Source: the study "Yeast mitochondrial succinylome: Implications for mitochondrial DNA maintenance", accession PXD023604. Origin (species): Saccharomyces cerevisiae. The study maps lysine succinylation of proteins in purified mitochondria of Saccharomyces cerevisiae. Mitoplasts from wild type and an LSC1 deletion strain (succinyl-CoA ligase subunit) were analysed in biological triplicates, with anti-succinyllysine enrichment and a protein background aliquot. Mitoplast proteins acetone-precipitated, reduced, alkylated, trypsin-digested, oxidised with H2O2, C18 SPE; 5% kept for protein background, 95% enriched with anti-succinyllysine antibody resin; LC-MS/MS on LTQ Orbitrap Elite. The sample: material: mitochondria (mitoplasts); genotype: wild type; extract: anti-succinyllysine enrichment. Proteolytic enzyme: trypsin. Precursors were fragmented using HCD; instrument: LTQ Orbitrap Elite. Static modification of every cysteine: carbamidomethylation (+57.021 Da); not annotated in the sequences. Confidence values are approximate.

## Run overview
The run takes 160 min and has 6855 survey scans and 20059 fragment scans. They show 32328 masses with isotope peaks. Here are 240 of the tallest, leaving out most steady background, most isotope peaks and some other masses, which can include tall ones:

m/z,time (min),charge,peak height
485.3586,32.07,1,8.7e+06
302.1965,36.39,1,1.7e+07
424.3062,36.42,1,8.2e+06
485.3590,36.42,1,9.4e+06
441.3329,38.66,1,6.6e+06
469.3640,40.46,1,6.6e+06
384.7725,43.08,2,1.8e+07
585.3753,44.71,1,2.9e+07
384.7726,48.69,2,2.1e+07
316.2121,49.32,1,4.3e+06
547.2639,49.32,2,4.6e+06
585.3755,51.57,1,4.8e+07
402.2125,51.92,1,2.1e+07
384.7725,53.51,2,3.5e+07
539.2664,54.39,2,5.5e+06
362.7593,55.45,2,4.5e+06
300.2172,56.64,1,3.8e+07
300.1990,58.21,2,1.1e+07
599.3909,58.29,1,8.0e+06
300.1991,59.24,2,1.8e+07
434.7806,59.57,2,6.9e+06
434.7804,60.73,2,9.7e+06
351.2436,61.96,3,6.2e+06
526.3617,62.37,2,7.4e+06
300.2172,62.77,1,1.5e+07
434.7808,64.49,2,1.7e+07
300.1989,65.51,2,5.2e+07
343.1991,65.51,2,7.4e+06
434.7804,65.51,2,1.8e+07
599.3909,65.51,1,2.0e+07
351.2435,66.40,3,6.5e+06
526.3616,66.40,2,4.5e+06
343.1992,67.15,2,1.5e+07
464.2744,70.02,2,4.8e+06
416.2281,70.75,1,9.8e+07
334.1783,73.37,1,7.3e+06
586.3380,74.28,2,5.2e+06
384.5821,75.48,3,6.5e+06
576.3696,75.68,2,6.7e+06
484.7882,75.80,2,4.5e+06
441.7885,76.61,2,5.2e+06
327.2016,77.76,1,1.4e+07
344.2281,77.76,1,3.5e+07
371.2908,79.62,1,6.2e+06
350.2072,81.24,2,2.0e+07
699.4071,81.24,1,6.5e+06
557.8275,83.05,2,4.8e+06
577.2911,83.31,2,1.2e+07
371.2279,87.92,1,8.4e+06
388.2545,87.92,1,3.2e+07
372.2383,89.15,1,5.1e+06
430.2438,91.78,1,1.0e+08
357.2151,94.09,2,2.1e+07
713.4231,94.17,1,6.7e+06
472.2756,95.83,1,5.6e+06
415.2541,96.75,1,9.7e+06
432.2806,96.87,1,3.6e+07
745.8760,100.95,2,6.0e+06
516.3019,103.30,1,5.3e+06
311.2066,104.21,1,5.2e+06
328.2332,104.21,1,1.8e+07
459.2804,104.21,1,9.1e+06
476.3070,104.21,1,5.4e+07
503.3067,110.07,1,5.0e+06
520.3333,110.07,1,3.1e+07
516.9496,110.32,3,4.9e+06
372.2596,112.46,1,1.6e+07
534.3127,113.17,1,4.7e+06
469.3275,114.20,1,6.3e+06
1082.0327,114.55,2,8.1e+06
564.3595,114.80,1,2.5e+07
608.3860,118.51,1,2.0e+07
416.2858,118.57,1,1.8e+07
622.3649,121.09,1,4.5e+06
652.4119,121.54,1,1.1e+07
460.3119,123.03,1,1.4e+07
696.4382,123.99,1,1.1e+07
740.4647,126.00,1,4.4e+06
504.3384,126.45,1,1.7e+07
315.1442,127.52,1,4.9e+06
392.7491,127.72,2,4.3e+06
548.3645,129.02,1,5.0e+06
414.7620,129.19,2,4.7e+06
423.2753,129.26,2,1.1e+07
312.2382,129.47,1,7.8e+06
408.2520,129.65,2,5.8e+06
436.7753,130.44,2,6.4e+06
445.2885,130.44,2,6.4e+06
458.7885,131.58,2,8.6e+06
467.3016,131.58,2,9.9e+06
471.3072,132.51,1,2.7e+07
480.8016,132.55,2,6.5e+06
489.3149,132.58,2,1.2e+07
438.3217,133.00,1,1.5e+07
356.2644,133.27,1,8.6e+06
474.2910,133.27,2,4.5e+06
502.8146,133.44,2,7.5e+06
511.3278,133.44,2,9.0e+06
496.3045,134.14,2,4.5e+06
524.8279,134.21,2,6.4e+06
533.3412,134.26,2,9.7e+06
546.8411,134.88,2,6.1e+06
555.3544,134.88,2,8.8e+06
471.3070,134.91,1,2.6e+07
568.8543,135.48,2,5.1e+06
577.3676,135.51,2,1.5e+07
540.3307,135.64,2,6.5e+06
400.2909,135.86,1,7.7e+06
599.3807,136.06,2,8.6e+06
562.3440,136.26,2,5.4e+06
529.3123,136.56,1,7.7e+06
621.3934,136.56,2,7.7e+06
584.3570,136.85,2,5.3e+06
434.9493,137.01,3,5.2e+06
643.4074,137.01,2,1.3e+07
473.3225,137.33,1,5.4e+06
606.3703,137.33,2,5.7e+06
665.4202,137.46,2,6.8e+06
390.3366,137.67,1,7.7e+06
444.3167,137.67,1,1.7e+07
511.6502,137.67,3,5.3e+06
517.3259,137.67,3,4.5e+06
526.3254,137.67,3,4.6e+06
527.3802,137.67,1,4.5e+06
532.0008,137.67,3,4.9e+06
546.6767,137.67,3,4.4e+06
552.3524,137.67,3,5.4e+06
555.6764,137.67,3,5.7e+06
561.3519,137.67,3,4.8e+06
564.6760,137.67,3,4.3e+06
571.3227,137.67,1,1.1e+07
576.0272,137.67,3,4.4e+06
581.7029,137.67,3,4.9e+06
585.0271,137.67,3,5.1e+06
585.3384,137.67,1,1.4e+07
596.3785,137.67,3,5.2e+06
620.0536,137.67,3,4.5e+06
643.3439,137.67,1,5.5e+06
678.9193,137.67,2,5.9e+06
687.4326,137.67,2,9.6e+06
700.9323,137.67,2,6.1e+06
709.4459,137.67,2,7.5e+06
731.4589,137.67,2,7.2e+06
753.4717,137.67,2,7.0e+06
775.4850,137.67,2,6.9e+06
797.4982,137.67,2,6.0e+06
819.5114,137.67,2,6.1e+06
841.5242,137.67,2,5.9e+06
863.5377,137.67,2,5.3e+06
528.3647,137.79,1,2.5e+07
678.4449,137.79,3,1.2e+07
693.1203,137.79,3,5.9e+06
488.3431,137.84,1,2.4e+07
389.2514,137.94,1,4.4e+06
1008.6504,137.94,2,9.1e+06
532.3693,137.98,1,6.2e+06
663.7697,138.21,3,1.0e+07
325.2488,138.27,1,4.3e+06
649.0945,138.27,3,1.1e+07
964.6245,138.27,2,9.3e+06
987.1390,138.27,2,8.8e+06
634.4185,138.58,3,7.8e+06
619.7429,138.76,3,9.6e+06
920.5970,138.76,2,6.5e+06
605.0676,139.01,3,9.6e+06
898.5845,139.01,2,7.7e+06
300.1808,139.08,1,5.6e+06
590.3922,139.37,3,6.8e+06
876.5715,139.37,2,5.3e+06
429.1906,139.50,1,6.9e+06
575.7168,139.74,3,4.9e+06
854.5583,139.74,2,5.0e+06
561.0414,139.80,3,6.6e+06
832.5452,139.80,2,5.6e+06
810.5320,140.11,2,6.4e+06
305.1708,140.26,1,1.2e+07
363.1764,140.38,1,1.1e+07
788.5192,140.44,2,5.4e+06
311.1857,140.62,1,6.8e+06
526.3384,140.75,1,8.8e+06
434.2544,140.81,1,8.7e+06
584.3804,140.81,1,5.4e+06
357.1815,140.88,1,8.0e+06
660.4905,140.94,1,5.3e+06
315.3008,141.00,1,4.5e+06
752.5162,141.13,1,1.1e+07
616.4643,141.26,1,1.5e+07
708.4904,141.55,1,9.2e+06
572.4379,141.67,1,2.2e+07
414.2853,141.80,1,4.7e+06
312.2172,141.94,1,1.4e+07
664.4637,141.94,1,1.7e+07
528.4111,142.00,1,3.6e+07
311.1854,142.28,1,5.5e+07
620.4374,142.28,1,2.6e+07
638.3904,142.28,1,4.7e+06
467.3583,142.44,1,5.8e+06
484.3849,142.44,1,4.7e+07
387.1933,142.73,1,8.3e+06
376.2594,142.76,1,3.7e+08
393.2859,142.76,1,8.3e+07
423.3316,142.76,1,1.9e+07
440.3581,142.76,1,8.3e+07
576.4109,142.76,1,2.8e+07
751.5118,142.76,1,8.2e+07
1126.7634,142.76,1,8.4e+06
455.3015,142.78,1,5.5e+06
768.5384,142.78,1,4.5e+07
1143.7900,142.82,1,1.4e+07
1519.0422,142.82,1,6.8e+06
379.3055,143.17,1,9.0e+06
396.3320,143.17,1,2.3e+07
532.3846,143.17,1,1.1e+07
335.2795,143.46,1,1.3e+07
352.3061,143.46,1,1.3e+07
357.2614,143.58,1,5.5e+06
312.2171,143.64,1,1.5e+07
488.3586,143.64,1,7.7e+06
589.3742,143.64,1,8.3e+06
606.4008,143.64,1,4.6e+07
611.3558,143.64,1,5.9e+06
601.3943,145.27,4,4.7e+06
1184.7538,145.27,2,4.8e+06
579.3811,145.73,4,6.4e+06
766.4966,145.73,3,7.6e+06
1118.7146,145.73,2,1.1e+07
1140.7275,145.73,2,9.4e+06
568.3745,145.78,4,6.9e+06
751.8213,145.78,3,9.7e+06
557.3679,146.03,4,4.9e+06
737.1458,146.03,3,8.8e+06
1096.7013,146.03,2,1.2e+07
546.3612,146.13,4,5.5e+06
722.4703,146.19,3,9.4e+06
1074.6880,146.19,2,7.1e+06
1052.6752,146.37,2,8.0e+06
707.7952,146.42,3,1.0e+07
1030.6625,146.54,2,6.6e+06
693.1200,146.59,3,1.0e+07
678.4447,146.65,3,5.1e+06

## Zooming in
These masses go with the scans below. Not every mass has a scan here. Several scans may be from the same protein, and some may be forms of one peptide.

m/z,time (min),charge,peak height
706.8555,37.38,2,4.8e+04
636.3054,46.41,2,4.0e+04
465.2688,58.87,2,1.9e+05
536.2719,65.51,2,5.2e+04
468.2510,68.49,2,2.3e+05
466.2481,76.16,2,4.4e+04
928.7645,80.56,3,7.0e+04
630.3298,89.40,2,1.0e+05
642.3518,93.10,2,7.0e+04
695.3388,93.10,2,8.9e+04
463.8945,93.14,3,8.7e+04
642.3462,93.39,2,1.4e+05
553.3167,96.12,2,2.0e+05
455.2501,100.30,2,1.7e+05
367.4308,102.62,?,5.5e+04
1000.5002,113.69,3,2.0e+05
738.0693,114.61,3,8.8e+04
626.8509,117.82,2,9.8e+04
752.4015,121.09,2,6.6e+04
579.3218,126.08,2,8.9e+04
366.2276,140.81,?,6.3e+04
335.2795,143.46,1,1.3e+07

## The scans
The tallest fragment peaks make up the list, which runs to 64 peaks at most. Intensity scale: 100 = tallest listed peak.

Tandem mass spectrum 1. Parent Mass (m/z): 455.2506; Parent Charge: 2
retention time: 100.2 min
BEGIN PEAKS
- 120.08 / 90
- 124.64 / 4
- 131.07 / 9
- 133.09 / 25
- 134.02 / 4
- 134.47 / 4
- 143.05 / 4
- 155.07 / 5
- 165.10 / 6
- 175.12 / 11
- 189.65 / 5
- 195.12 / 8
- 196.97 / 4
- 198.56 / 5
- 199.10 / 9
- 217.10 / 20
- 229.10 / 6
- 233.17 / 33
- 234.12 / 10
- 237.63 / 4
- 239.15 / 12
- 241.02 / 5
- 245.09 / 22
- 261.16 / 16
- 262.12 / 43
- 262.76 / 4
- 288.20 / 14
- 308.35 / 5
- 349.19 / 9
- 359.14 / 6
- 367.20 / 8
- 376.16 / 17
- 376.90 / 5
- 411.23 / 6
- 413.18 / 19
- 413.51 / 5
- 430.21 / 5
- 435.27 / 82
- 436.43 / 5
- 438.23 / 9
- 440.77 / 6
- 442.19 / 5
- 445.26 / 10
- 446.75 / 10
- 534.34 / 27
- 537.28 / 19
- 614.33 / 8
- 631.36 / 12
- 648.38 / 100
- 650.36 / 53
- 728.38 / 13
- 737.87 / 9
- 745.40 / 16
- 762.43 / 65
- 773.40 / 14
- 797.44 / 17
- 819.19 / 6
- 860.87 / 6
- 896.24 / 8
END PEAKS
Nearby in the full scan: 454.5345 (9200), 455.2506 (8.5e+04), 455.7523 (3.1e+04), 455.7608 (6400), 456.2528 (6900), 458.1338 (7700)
Likeliest peptide: FNNVFLR [secure]
Peak annotations: y(1) at 175.12, y(2) at 288.20, y(3) at 435.27, y(4) at 534.34, y(5) at 648.38, y(6) at 762.43, b(2) at 262.12, b(3) at 376.16, y(5)-NH3 at 631.36, y(6)-NH3 at 745.40, b(2)-NH3 at 245.09, b(3)-NH3 at 359.14, a(2) at 234.12, internal NN at 229.10, internal FL-CO at 233.17, internal FL at 261.16, imm F at 120.08

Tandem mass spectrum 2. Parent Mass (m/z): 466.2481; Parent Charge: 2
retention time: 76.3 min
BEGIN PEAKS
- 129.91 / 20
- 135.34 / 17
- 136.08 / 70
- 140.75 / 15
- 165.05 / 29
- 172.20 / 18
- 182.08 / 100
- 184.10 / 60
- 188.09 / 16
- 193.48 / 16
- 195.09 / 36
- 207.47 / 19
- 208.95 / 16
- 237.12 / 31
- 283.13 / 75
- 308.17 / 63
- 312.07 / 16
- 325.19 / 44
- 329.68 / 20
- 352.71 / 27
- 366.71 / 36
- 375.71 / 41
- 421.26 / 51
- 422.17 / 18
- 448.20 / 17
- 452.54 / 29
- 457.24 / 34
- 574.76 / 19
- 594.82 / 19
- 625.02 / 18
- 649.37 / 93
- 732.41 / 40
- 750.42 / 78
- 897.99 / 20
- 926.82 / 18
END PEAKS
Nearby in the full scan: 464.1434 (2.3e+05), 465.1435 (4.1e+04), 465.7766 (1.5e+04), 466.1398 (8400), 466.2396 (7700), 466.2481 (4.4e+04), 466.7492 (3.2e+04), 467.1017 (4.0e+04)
Likeliest peptide: GHIIK[+100.0160]TY [probable]
Peak annotations: y(1) at 182.08, y(2) at 283.13, b(2) at 195.09, b(3) at 308.17, b(4) at 421.26, b(5) at 649.37, b(5)++ at 325.19, b(6) at 750.42, b(6)++ at 375.71, b(6)-H2O at 732.41, b(6)-H2O++ at 366.71, parent-H2O++ at 457.24, imm Y at 136.08

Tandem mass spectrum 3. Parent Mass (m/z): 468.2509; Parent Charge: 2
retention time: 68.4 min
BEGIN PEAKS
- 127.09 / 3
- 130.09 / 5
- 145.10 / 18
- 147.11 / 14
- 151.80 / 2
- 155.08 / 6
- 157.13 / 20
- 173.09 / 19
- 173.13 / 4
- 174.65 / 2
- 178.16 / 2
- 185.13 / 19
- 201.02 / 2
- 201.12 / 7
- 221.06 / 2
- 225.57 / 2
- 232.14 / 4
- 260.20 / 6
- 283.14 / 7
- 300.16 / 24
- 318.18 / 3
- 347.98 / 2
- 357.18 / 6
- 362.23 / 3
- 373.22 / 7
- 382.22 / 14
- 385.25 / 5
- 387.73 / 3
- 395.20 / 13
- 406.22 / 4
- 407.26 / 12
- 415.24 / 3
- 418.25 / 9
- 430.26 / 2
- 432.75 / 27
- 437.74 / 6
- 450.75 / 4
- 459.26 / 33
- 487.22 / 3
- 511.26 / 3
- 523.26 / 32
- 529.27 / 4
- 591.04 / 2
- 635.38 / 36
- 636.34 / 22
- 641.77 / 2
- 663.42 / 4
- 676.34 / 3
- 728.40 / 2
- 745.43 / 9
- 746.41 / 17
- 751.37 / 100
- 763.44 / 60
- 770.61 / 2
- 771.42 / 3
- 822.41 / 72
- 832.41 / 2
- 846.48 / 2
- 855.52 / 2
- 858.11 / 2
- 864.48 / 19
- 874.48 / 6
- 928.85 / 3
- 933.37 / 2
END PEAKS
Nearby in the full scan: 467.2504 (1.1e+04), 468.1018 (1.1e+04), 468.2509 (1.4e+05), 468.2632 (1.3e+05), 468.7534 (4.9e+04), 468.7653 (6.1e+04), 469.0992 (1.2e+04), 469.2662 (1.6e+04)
Likeliest peptide: IADIQYGR [secure]
Peak annotations: y(2) at 232.14, y(3) at 395.20, y(4) at 523.26, y(5) at 636.34, y(6) at 751.37, y(7) at 822.41, b(2) at 185.13, b(3) at 300.16, a(2) at 157.13

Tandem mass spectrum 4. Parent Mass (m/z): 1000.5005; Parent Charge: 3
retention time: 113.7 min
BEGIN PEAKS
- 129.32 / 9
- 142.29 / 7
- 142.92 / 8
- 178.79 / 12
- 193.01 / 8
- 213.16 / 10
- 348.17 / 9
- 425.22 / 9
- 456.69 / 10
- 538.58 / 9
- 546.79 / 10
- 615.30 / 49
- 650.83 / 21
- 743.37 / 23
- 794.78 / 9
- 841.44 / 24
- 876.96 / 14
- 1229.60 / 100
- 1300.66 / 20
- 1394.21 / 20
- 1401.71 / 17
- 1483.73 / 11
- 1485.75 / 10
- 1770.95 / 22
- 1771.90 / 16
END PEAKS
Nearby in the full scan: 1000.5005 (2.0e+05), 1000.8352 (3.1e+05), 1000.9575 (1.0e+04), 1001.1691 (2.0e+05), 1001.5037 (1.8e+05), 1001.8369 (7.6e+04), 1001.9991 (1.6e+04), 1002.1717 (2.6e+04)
Likeliest peptide: LVTTGELYHNEK[+100.0160]LTAPQDIQISEDGK [uncertain]
Peak annotations: y(11) at 1229.60, y(11)++ at 615.30, y(12) at 1300.66, y(12)++ at 650.83, y(13) at 1401.71, y(24)++ at 1394.21, b(2) at 213.16, b(12) at 1485.75, b(12)++ at 743.37, b(14)-H2O++ at 841.44, b(15)-H2O++ at 876.96

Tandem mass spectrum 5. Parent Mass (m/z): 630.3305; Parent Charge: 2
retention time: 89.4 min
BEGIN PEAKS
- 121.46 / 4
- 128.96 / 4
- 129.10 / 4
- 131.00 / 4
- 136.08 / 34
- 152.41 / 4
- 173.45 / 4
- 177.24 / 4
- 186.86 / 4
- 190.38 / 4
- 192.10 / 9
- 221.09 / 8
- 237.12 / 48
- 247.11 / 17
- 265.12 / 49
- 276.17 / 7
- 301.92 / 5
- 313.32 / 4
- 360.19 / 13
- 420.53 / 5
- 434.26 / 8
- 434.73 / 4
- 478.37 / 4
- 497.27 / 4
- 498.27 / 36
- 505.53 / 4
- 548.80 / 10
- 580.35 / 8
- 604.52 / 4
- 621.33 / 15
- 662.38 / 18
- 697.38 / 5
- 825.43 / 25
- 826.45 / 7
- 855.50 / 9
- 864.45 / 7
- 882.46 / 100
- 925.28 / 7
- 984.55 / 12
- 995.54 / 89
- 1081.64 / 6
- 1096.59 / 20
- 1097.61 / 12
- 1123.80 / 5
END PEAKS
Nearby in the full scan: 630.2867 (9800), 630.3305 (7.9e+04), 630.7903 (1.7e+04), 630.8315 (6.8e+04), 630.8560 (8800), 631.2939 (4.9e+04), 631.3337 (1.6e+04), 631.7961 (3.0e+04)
Likeliest peptide: YTLGYK[+100.0160]STVK [probable]
Peak annotations: y(4) at 434.26, y(5) at 662.38, y(6) at 825.43, y(7) at 882.46, y(8) at 995.54, y(8)++ at 498.27, y(9) at 1096.59, y(9)++ at 548.80, b(2) at 265.12, y(1)-H2O at 129.10, y(7)-H2O at 864.45, b(2)-H2O at 247.11, b(3)-H2O at 360.19, a(2) at 237.12, parent-H2O++ at 621.33, internal GY at 221.09, imm Y at 136.08

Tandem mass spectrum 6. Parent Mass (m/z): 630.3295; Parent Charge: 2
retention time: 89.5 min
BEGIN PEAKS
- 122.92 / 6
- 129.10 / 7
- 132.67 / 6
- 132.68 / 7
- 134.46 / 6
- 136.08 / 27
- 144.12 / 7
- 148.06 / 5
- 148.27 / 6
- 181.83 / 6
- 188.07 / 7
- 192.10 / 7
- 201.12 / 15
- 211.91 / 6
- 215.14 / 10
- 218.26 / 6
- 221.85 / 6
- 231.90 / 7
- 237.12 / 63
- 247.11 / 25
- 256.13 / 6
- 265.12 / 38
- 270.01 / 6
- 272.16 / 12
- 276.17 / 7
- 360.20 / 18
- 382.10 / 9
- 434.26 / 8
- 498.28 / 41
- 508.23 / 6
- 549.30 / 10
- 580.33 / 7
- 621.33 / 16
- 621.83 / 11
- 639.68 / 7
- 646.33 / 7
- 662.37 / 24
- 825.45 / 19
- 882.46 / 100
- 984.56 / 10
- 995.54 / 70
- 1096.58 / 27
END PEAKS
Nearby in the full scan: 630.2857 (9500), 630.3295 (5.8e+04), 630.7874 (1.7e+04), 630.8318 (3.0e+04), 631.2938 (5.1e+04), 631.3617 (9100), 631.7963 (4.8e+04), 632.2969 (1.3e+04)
The same precursor as scan 5 and at about the same time. Shared peaks include scan 5's b(2), y(4), y(5), y(7), y(8) and y(8)++.
Likeliest peptide: YTLGYK[+100.0160]STVK [probable]
Peak annotations: y(4) at 434.26, y(5) at 662.37, y(7) at 882.46, y(8) at 995.54, y(8)++ at 498.28, b(2) at 265.12, y(1)-H2O at 129.10, b(2)-H2O at 247.11, b(3)-H2O at 360.20, a(2) at 237.12, parent-H2O++ at 621.33, internal TV at 201.12, internal TL at 215.14, internal TLG at 272.16, imm Y at 136.08

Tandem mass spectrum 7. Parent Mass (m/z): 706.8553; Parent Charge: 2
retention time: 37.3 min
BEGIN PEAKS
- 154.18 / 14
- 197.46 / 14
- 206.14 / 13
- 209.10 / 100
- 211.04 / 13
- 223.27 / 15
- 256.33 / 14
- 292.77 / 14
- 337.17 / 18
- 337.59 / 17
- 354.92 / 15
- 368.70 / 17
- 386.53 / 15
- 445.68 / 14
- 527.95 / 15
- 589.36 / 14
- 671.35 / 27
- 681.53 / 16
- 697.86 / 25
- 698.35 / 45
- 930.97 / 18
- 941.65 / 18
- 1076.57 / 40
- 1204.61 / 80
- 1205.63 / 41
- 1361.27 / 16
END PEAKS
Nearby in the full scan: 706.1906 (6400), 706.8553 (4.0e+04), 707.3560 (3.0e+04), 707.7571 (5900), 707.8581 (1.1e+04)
Likeliest peptide: AHQEQTEKTLK[+100.0160] [uncertain]; AHQEQTEK[+100.0160]TLK [outside chance]
Too few site-determining ions to place the modification firmly.
Peak annotations (best match): y(4) at 589.36, y(8) at 1076.57, y(9) at 1204.61, y(10)++ at 671.35, b(2) at 209.10, b(3) at 337.17, parent-H2O++ at 697.86, parent-NH3++ at 698.35

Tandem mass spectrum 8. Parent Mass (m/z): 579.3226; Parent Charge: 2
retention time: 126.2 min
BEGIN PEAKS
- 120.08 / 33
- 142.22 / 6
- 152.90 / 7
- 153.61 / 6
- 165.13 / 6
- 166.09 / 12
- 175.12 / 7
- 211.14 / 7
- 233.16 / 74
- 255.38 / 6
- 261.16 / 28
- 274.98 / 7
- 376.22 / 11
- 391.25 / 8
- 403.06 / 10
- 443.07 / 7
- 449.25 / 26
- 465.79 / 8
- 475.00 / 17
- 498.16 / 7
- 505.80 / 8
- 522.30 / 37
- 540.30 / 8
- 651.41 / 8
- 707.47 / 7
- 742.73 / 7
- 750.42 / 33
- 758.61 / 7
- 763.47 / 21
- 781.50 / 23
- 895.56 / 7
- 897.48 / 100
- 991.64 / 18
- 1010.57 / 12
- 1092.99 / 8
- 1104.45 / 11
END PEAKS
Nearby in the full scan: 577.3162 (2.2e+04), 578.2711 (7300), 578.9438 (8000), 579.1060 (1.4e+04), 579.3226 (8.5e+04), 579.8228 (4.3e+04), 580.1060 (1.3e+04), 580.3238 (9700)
Likeliest peptide: FLFK[+100.0160]SFIR [secure]
Peak annotations: y(1) at 175.12, y(4) at 522.30, y(5) at 750.42, y(6) at 897.48, y(6)++ at 449.25, y(7) at 1010.57, y(7)++ at 505.80, b(2) at 261.16, a(2) at 233.16, imm F at 120.08

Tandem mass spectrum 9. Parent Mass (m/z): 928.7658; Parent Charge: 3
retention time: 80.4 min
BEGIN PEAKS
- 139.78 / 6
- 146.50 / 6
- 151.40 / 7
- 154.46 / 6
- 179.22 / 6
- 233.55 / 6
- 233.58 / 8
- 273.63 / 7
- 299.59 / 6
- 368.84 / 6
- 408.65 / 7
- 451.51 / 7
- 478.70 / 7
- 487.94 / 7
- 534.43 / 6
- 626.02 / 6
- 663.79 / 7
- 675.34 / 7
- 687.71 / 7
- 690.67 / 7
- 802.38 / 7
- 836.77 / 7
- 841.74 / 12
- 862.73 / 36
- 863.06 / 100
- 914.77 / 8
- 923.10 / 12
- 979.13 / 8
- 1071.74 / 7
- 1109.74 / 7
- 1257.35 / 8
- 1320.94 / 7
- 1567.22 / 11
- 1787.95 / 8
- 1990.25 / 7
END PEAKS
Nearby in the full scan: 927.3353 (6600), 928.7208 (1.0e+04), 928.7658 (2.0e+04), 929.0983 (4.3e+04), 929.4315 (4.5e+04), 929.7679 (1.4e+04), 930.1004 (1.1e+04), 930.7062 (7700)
Likeliest peptide: unknown

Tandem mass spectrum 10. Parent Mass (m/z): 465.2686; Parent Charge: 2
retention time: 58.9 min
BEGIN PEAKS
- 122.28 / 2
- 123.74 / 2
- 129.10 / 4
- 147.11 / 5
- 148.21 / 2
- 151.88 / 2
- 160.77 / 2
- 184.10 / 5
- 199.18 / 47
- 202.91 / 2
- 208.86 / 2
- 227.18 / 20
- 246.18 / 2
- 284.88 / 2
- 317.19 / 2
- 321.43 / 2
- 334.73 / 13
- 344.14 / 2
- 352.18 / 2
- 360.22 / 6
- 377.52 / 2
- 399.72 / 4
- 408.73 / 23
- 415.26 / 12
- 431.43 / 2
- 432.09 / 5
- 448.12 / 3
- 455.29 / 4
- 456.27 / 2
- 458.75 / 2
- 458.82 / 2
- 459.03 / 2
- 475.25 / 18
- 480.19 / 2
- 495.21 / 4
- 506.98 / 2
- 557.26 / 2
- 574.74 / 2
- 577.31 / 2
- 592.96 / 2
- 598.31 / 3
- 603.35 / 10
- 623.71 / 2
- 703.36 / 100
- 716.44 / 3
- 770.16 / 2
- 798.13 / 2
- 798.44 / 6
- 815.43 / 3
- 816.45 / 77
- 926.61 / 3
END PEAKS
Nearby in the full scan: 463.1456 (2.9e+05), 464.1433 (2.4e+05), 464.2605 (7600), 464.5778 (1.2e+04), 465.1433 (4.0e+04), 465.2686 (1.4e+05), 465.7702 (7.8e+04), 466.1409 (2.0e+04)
Likeliest peptide: ILK[+100.0160]DNVK [secure]
Peak annotations: y(1) at 147.11, y(2) at 246.18, y(3) at 360.22, y(4) at 475.25, y(5) at 703.36, y(5)++ at 352.18, y(6) at 816.45, y(6)++ at 408.73, b(2) at 227.18, b(3) at 455.29, y(1)-H2O at 129.10, y(6)-H2O at 798.44, y(6)-H2O++ at 399.72, a(2) at 199.18, parent-H2O++ at 456.27, internal K[+100.0160]D at 344.14, internal K[+100.0160]DNV at 557.26

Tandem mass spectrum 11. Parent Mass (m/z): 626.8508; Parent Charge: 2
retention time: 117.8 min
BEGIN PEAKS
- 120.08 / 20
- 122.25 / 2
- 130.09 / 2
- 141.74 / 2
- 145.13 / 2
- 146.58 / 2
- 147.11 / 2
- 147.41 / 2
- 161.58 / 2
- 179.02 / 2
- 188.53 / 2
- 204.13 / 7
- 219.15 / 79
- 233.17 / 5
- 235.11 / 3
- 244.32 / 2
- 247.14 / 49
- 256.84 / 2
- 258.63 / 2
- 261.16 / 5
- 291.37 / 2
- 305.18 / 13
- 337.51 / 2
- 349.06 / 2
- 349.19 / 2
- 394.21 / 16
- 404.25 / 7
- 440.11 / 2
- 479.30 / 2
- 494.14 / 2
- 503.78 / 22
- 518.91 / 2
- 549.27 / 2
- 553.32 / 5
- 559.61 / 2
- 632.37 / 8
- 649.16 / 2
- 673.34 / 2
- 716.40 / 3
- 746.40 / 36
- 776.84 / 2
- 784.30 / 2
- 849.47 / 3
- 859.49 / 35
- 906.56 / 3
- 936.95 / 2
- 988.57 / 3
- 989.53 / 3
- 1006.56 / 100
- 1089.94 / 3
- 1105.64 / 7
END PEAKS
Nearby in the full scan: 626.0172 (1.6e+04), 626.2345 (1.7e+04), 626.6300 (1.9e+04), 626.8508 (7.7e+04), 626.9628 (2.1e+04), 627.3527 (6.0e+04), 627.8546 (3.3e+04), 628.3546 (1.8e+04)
Likeliest peptide: FVFLNK[+100.0160]VTGK [probable]
Peak annotations: y(1) at 147.11, y(2) at 204.13, y(3) at 305.18, y(4) at 404.25, y(5) at 632.37, y(6) at 746.40, y(7) at 859.49, y(8) at 1006.56, y(8)++ at 503.78, y(9)++ at 553.32, b(2) at 247.14, b(3) at 394.21, y(1)-NH3 at 130.09, y(8)-NH3 at 989.53, a(2) at 219.15, internal FL-CO at 233.17, internal FL at 261.16, imm F at 120.08

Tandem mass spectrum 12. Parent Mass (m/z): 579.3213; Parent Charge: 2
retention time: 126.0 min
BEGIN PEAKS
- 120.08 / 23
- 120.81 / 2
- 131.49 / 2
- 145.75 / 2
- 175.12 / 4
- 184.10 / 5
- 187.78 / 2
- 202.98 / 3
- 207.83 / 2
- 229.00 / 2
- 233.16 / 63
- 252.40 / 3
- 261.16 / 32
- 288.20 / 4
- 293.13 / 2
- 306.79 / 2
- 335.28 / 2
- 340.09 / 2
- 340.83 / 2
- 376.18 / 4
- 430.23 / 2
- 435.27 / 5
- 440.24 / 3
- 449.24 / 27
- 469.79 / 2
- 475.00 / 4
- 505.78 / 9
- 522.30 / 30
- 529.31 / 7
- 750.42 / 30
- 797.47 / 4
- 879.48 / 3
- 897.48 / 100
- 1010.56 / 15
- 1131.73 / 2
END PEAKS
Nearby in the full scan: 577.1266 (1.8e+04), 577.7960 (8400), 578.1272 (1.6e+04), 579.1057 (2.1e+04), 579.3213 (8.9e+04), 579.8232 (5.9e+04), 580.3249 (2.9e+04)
Same precursor as scan 8 and at about the same time. The peaks in common include that scan's b(2), y(1), y(4), y(5), y(6), y(6)++, y(7) and y(7)++.
Likeliest peptide: FLFK[+100.0160]SFIR [secure]
Peak annotations: y(1) at 175.12, y(2) at 288.20, y(3) at 435.27, y(4) at 522.30, y(5) at 750.42, y(6) at 897.48, y(6)++ at 449.24, y(7) at 1010.56, y(7)++ at 505.78, b(2) at 261.16, y(6)-H2O++ at 440.24, a(2) at 233.16, internal FK[+100.0160] at 376.18, imm F at 120.08

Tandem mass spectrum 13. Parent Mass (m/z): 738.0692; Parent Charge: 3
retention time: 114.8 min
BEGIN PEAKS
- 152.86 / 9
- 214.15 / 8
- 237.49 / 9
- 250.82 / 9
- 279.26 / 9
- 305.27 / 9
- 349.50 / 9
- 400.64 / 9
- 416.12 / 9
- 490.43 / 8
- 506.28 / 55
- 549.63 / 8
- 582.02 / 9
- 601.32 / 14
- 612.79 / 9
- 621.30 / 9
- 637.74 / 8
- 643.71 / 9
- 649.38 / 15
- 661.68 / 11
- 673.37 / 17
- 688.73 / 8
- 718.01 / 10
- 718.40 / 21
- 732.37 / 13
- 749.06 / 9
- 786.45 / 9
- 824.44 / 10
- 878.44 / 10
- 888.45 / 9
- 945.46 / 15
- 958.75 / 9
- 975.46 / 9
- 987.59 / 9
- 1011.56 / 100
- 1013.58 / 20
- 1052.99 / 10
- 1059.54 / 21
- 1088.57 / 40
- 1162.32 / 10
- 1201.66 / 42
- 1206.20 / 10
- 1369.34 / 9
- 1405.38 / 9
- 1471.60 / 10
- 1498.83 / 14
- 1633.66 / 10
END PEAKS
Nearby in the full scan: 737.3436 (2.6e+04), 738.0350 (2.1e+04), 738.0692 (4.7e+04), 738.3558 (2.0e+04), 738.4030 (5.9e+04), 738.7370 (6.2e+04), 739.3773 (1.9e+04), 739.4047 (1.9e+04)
Likeliest peptide: KLGANYAPCILPQLQAAK[+100.0160]R [probable]
Peak annotations: y(5) at 673.37, y(6) at 786.45, y(8) at 1011.56, y(8)++ at 506.28, b(7) at 718.40, b(9) at 975.46, b(10) at 1088.57, b(11) at 1201.66, b(11)++ at 601.32

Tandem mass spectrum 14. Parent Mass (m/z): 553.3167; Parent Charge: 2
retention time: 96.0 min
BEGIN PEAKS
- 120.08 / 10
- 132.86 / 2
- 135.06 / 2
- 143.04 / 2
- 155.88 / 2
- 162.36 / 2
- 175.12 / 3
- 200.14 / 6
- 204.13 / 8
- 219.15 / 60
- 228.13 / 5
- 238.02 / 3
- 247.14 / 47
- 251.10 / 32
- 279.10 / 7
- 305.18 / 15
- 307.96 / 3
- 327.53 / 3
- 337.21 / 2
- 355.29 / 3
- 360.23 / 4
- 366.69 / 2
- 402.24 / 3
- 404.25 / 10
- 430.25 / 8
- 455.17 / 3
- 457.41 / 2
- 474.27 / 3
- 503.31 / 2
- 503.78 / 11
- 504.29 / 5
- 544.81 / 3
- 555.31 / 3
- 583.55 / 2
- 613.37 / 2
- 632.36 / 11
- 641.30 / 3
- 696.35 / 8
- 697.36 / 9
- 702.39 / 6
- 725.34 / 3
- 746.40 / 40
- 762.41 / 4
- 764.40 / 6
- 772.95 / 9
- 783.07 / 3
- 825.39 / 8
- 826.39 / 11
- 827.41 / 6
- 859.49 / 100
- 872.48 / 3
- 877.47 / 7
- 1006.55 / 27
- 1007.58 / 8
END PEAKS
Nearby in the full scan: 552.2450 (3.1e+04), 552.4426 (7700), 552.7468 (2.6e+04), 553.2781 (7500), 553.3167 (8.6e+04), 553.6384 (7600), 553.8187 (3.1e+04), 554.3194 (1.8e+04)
Against scan 11, this peptide measures about 147.07 Da lighter. Recurring here: that scan's y(2), y(3), y(4), y(5), y(6), y(7), y(8) and y(8)++. Moved by the same mass: that scan's b(3) to 247.14 (b(2) here).
Likeliest peptide: VFLNK[+100.0160]VTGK [probable]
Peak annotations: y(2) at 204.13, y(3) at 305.18, y(4) at 404.25, y(5) at 632.36, y(6) at 746.40, y(7) at 859.49, y(7)++ at 430.25, y(8) at 1006.55, y(8)++ at 503.78, b(2) at 247.14, b(3) at 360.23, b(4) at 474.27, b(5) at 702.39, a(2) at 219.15, parent-NH3++ at 544.81, internal LN-CO at 200.14, internal LN at 228.13, imm F at 120.08

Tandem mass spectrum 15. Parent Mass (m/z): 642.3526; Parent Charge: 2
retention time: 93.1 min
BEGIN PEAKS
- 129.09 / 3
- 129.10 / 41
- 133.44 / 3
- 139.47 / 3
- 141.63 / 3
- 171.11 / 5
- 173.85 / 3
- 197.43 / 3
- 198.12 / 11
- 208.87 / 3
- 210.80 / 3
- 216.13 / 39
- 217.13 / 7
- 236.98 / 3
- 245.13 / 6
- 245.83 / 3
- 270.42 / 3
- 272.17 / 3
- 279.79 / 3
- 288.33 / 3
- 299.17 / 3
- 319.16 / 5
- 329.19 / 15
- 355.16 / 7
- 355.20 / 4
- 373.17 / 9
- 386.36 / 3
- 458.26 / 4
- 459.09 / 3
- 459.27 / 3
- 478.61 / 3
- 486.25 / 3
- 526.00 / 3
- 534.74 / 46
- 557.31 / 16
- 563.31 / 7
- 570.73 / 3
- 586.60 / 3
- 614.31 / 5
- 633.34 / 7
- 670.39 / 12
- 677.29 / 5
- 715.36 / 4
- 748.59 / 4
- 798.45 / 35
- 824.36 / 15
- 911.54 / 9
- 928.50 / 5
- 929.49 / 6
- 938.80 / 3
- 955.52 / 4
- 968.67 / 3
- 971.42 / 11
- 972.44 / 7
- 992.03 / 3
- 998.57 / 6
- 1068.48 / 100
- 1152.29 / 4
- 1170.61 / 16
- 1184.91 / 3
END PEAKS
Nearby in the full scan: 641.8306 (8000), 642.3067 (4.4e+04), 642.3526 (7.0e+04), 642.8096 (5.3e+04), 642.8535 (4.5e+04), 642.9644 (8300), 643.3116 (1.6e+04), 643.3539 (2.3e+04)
Likeliest peptide: IGDSIQIK[+100.0160]GPR [secure]
Peak annotations: y(2) at 272.17, y(3) at 329.19, y(4) at 557.31, y(5) at 670.39, y(6) at 798.45, y(7) at 911.54, y(8) at 998.57, y(10) at 1170.61, b(2) at 171.11, b(4) at 373.17, b(5) at 486.25, b(6) at 614.31, b(8) at 955.52, b(4)-H2O at 355.16, a(5) at 458.26, parent-H2O++ at 633.34

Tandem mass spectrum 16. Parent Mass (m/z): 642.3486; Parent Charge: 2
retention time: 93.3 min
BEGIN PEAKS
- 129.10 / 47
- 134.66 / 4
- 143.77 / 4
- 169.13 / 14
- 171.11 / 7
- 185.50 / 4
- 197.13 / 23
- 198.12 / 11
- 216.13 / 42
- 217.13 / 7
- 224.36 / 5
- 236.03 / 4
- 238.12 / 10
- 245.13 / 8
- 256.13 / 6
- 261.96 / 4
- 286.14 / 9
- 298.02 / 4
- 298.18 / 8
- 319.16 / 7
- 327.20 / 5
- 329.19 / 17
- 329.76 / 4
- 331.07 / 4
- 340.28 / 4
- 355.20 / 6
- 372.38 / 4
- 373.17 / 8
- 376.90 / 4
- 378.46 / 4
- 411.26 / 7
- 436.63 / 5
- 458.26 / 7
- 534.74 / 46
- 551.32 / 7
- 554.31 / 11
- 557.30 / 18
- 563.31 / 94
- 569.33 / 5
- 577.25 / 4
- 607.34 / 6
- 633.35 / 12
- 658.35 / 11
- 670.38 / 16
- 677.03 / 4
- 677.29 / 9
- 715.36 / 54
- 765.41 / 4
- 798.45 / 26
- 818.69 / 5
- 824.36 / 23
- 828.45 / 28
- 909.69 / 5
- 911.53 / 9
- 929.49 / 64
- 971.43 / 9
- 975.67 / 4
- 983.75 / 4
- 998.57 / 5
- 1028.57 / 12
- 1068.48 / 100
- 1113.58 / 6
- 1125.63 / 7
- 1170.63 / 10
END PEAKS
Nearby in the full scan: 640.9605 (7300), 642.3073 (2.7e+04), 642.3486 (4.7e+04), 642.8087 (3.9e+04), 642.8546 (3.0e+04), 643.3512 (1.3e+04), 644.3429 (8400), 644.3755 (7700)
The same precursor as scan 15 and at about the same time. Shared peaks include scan 15's b(4), y(3), y(4), y(5), y(6), y(7), y(8) and y(10).
Likeliest peptide: IGDSIQIK[+100.0160]GPR [probable]
Peak annotations: y(3) at 329.19, y(4) at 557.30, y(5) at 670.38, y(6) at 798.45, y(7) at 911.53, y(8) at 998.57, y(9) at 1113.58, y(10) at 1170.63, b(2) at 171.11, b(3) at 286.14, b(4) at 373.17, parent-H2O++ at 633.35

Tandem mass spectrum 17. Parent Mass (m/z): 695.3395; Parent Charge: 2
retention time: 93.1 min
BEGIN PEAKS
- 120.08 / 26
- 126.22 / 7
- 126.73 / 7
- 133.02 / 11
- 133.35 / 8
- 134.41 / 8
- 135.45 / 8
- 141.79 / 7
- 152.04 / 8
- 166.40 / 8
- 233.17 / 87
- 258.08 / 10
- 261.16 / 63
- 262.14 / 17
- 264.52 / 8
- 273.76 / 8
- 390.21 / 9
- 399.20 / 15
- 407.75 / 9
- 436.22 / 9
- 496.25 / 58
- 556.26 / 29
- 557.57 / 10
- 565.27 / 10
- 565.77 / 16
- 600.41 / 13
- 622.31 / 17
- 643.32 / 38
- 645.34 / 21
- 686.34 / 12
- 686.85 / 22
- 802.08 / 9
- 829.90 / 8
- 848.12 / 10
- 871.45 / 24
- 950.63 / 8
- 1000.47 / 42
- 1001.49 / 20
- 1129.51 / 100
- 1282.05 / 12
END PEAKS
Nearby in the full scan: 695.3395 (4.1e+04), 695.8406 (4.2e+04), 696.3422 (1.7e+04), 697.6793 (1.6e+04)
Likeliest peptide: FLEEK[+100.0160]FPHDK [secure]
Peak annotations: y(2) at 262.14, y(3) at 399.20, y(4) at 496.25, y(5) at 643.32, y(6) at 871.45, y(6)++ at 436.22, y(7) at 1000.47, y(8) at 1129.51, y(8)++ at 565.27, b(2) at 261.16, b(3) at 390.21, b(8)-NH3++ at 556.26, a(2) at 233.17, parent-H2O++ at 686.34, imm F at 120.08

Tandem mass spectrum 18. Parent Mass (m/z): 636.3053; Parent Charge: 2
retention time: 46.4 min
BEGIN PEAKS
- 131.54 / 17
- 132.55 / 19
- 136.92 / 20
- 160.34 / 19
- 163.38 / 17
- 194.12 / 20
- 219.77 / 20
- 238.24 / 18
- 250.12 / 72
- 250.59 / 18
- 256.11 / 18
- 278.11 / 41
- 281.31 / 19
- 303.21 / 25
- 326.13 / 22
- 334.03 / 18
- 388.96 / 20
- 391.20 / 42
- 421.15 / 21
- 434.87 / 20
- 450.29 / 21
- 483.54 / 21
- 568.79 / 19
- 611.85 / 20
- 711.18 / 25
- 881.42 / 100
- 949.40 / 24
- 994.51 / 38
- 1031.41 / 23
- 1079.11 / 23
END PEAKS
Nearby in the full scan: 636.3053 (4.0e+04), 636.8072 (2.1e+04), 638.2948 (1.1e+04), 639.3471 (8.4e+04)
Likeliest peptide: NYIYENGDKR [uncertain]
Peak annotations: y(2) at 303.21, y(7) at 881.42, y(8) at 994.51, b(2) at 278.11, b(3) at 391.20, a(2) at 250.12

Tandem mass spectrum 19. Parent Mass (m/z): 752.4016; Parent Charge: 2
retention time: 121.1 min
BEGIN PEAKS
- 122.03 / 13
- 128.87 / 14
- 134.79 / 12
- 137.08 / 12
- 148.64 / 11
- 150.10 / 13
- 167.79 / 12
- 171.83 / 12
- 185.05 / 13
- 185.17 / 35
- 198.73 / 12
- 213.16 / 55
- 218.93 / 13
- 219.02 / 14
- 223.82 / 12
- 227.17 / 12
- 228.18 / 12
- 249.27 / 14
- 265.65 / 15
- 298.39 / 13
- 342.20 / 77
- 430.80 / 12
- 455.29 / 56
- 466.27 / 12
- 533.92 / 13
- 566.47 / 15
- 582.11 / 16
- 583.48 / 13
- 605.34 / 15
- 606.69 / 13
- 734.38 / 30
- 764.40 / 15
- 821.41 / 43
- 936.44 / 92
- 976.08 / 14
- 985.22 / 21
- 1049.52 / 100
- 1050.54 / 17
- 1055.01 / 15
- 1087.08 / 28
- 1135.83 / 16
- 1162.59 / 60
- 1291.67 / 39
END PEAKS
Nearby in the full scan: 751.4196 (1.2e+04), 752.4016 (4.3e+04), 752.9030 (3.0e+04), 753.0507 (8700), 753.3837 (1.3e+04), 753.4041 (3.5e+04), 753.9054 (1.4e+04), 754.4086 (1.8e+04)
Likeliest peptide: VLELLDSPDFK[+100.0160]K [uncertain]; VLELLDSPDFKK[+100.0160] [uncertain]
Too few site-determining ions to place the modification firmly.
Peak annotations (best match): y(5) at 734.38, y(6) at 821.41, y(7) at 936.44, y(8) at 1049.52, y(9) at 1162.59, b(2) at 213.16, b(3) at 342.20, b(4) at 455.29, a(2) at 185.17, internal LL at 227.17

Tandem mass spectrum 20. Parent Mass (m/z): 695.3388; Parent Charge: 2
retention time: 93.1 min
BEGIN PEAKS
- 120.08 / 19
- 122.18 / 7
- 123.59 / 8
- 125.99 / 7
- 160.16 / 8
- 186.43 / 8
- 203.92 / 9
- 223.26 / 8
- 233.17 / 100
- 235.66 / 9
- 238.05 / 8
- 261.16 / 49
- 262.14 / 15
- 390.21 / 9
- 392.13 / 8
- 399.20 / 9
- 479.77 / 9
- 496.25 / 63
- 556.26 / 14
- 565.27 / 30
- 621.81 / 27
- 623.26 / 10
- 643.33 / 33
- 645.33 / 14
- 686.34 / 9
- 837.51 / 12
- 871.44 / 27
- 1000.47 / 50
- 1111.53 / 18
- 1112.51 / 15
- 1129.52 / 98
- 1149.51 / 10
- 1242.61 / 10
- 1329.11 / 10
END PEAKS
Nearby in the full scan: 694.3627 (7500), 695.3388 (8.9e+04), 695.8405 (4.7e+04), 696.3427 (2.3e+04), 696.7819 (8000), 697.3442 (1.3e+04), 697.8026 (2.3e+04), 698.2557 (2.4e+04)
The same precursor as scan 17 and at about the same time. Recurring here: scan 17's y(2), y(3), y(4), y(5), y(6), y(7), y(8) and y(8)++.
Likeliest peptide: FLEEK[+100.0160]FPHDK [secure]
Peak annotations: y(2) at 262.14, y(3) at 399.20, y(4) at 496.25, y(5) at 643.33, y(6) at 871.44, y(7) at 1000.47, y(8) at 1129.52, y(8)++ at 565.27, y(9) at 1242.61, y(9)++ at 621.81, b(2) at 261.16, b(3) at 390.21, y(8)-NH3 at 1112.51, b(8)-NH3 at 1111.53, b(8)-NH3++ at 556.26, a(2) at 233.17, parent-H2O++ at 686.34, imm F at 120.08

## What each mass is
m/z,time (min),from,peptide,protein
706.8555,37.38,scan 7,AHQEQTEKTLK[+100.0160] (only a guess),"TOM5, if the peptide is right"
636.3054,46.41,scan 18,NYIYENGDKR (only a guess),"AIM17, if the peptide is right"
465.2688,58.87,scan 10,ILK[+100.0160]DNVK,AIM17 (or a close relative)
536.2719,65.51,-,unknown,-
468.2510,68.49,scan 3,IADIQYGR,BAT1
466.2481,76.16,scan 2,GHIIK[+100.0160]TY,AIM17
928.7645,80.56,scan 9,unknown,-
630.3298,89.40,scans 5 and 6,YTLGYK[+100.0160]STVK,RPL30
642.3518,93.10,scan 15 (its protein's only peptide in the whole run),IGDSIQIK[+100.0160]GPR,CBR1 (rests on one peptide)
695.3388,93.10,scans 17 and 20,FLEEK[+100.0160]FPHDK,AIM17
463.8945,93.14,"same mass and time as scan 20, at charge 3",FLEEK[+100.0160]FPHDK,AIM17
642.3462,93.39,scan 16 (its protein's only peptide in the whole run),IGDSIQIK[+100.0160]GPR,CBR1 (rests on one peptide)
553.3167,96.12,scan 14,VFLNK[+100.0160]VTGK,BAT1
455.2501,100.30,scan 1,FNNVFLR,AIM17
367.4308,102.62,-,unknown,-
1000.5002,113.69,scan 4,LVTTGELYHNEK[+100.0160]LTAPQDIQISEDGK (uncertain),"AIM17, if the peptide is right"
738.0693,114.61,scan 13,KLGANYAPCILPQLQAAK[+100.0160]R,BAT1
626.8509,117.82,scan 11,FVFLNK[+100.0160]VTGK,BAT1
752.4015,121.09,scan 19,VLELLDSPDFK[+100.0160]K (site uncertain),RSM10
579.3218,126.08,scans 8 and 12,FLFK[+100.0160]SFIR,AIM17
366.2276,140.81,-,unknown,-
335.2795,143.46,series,"likely an ethoxylated polymer, in a series with steps of C2H4O",-

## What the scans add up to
- Scans 1, 2, 8, 10, 12, 17 and 20: 5 peptides of Probable oxidoreductase AIM17 (AIM17, P23180). These scans cover residues 35-41, 64-70, 151-157, 386-393 and 456-465 of its 465 residues. 1 of the peptides could also come from a close relative. Scans 4 and 18 may belong here too.
- Scans 3, 11, 13 and 14: 4 peptides of Branched-chain-amino-acid aminotransferase, mitochondrial (BAT1, P38891). These scans cover residues 219-237, 262-271 and 372-379 of its 393 residues.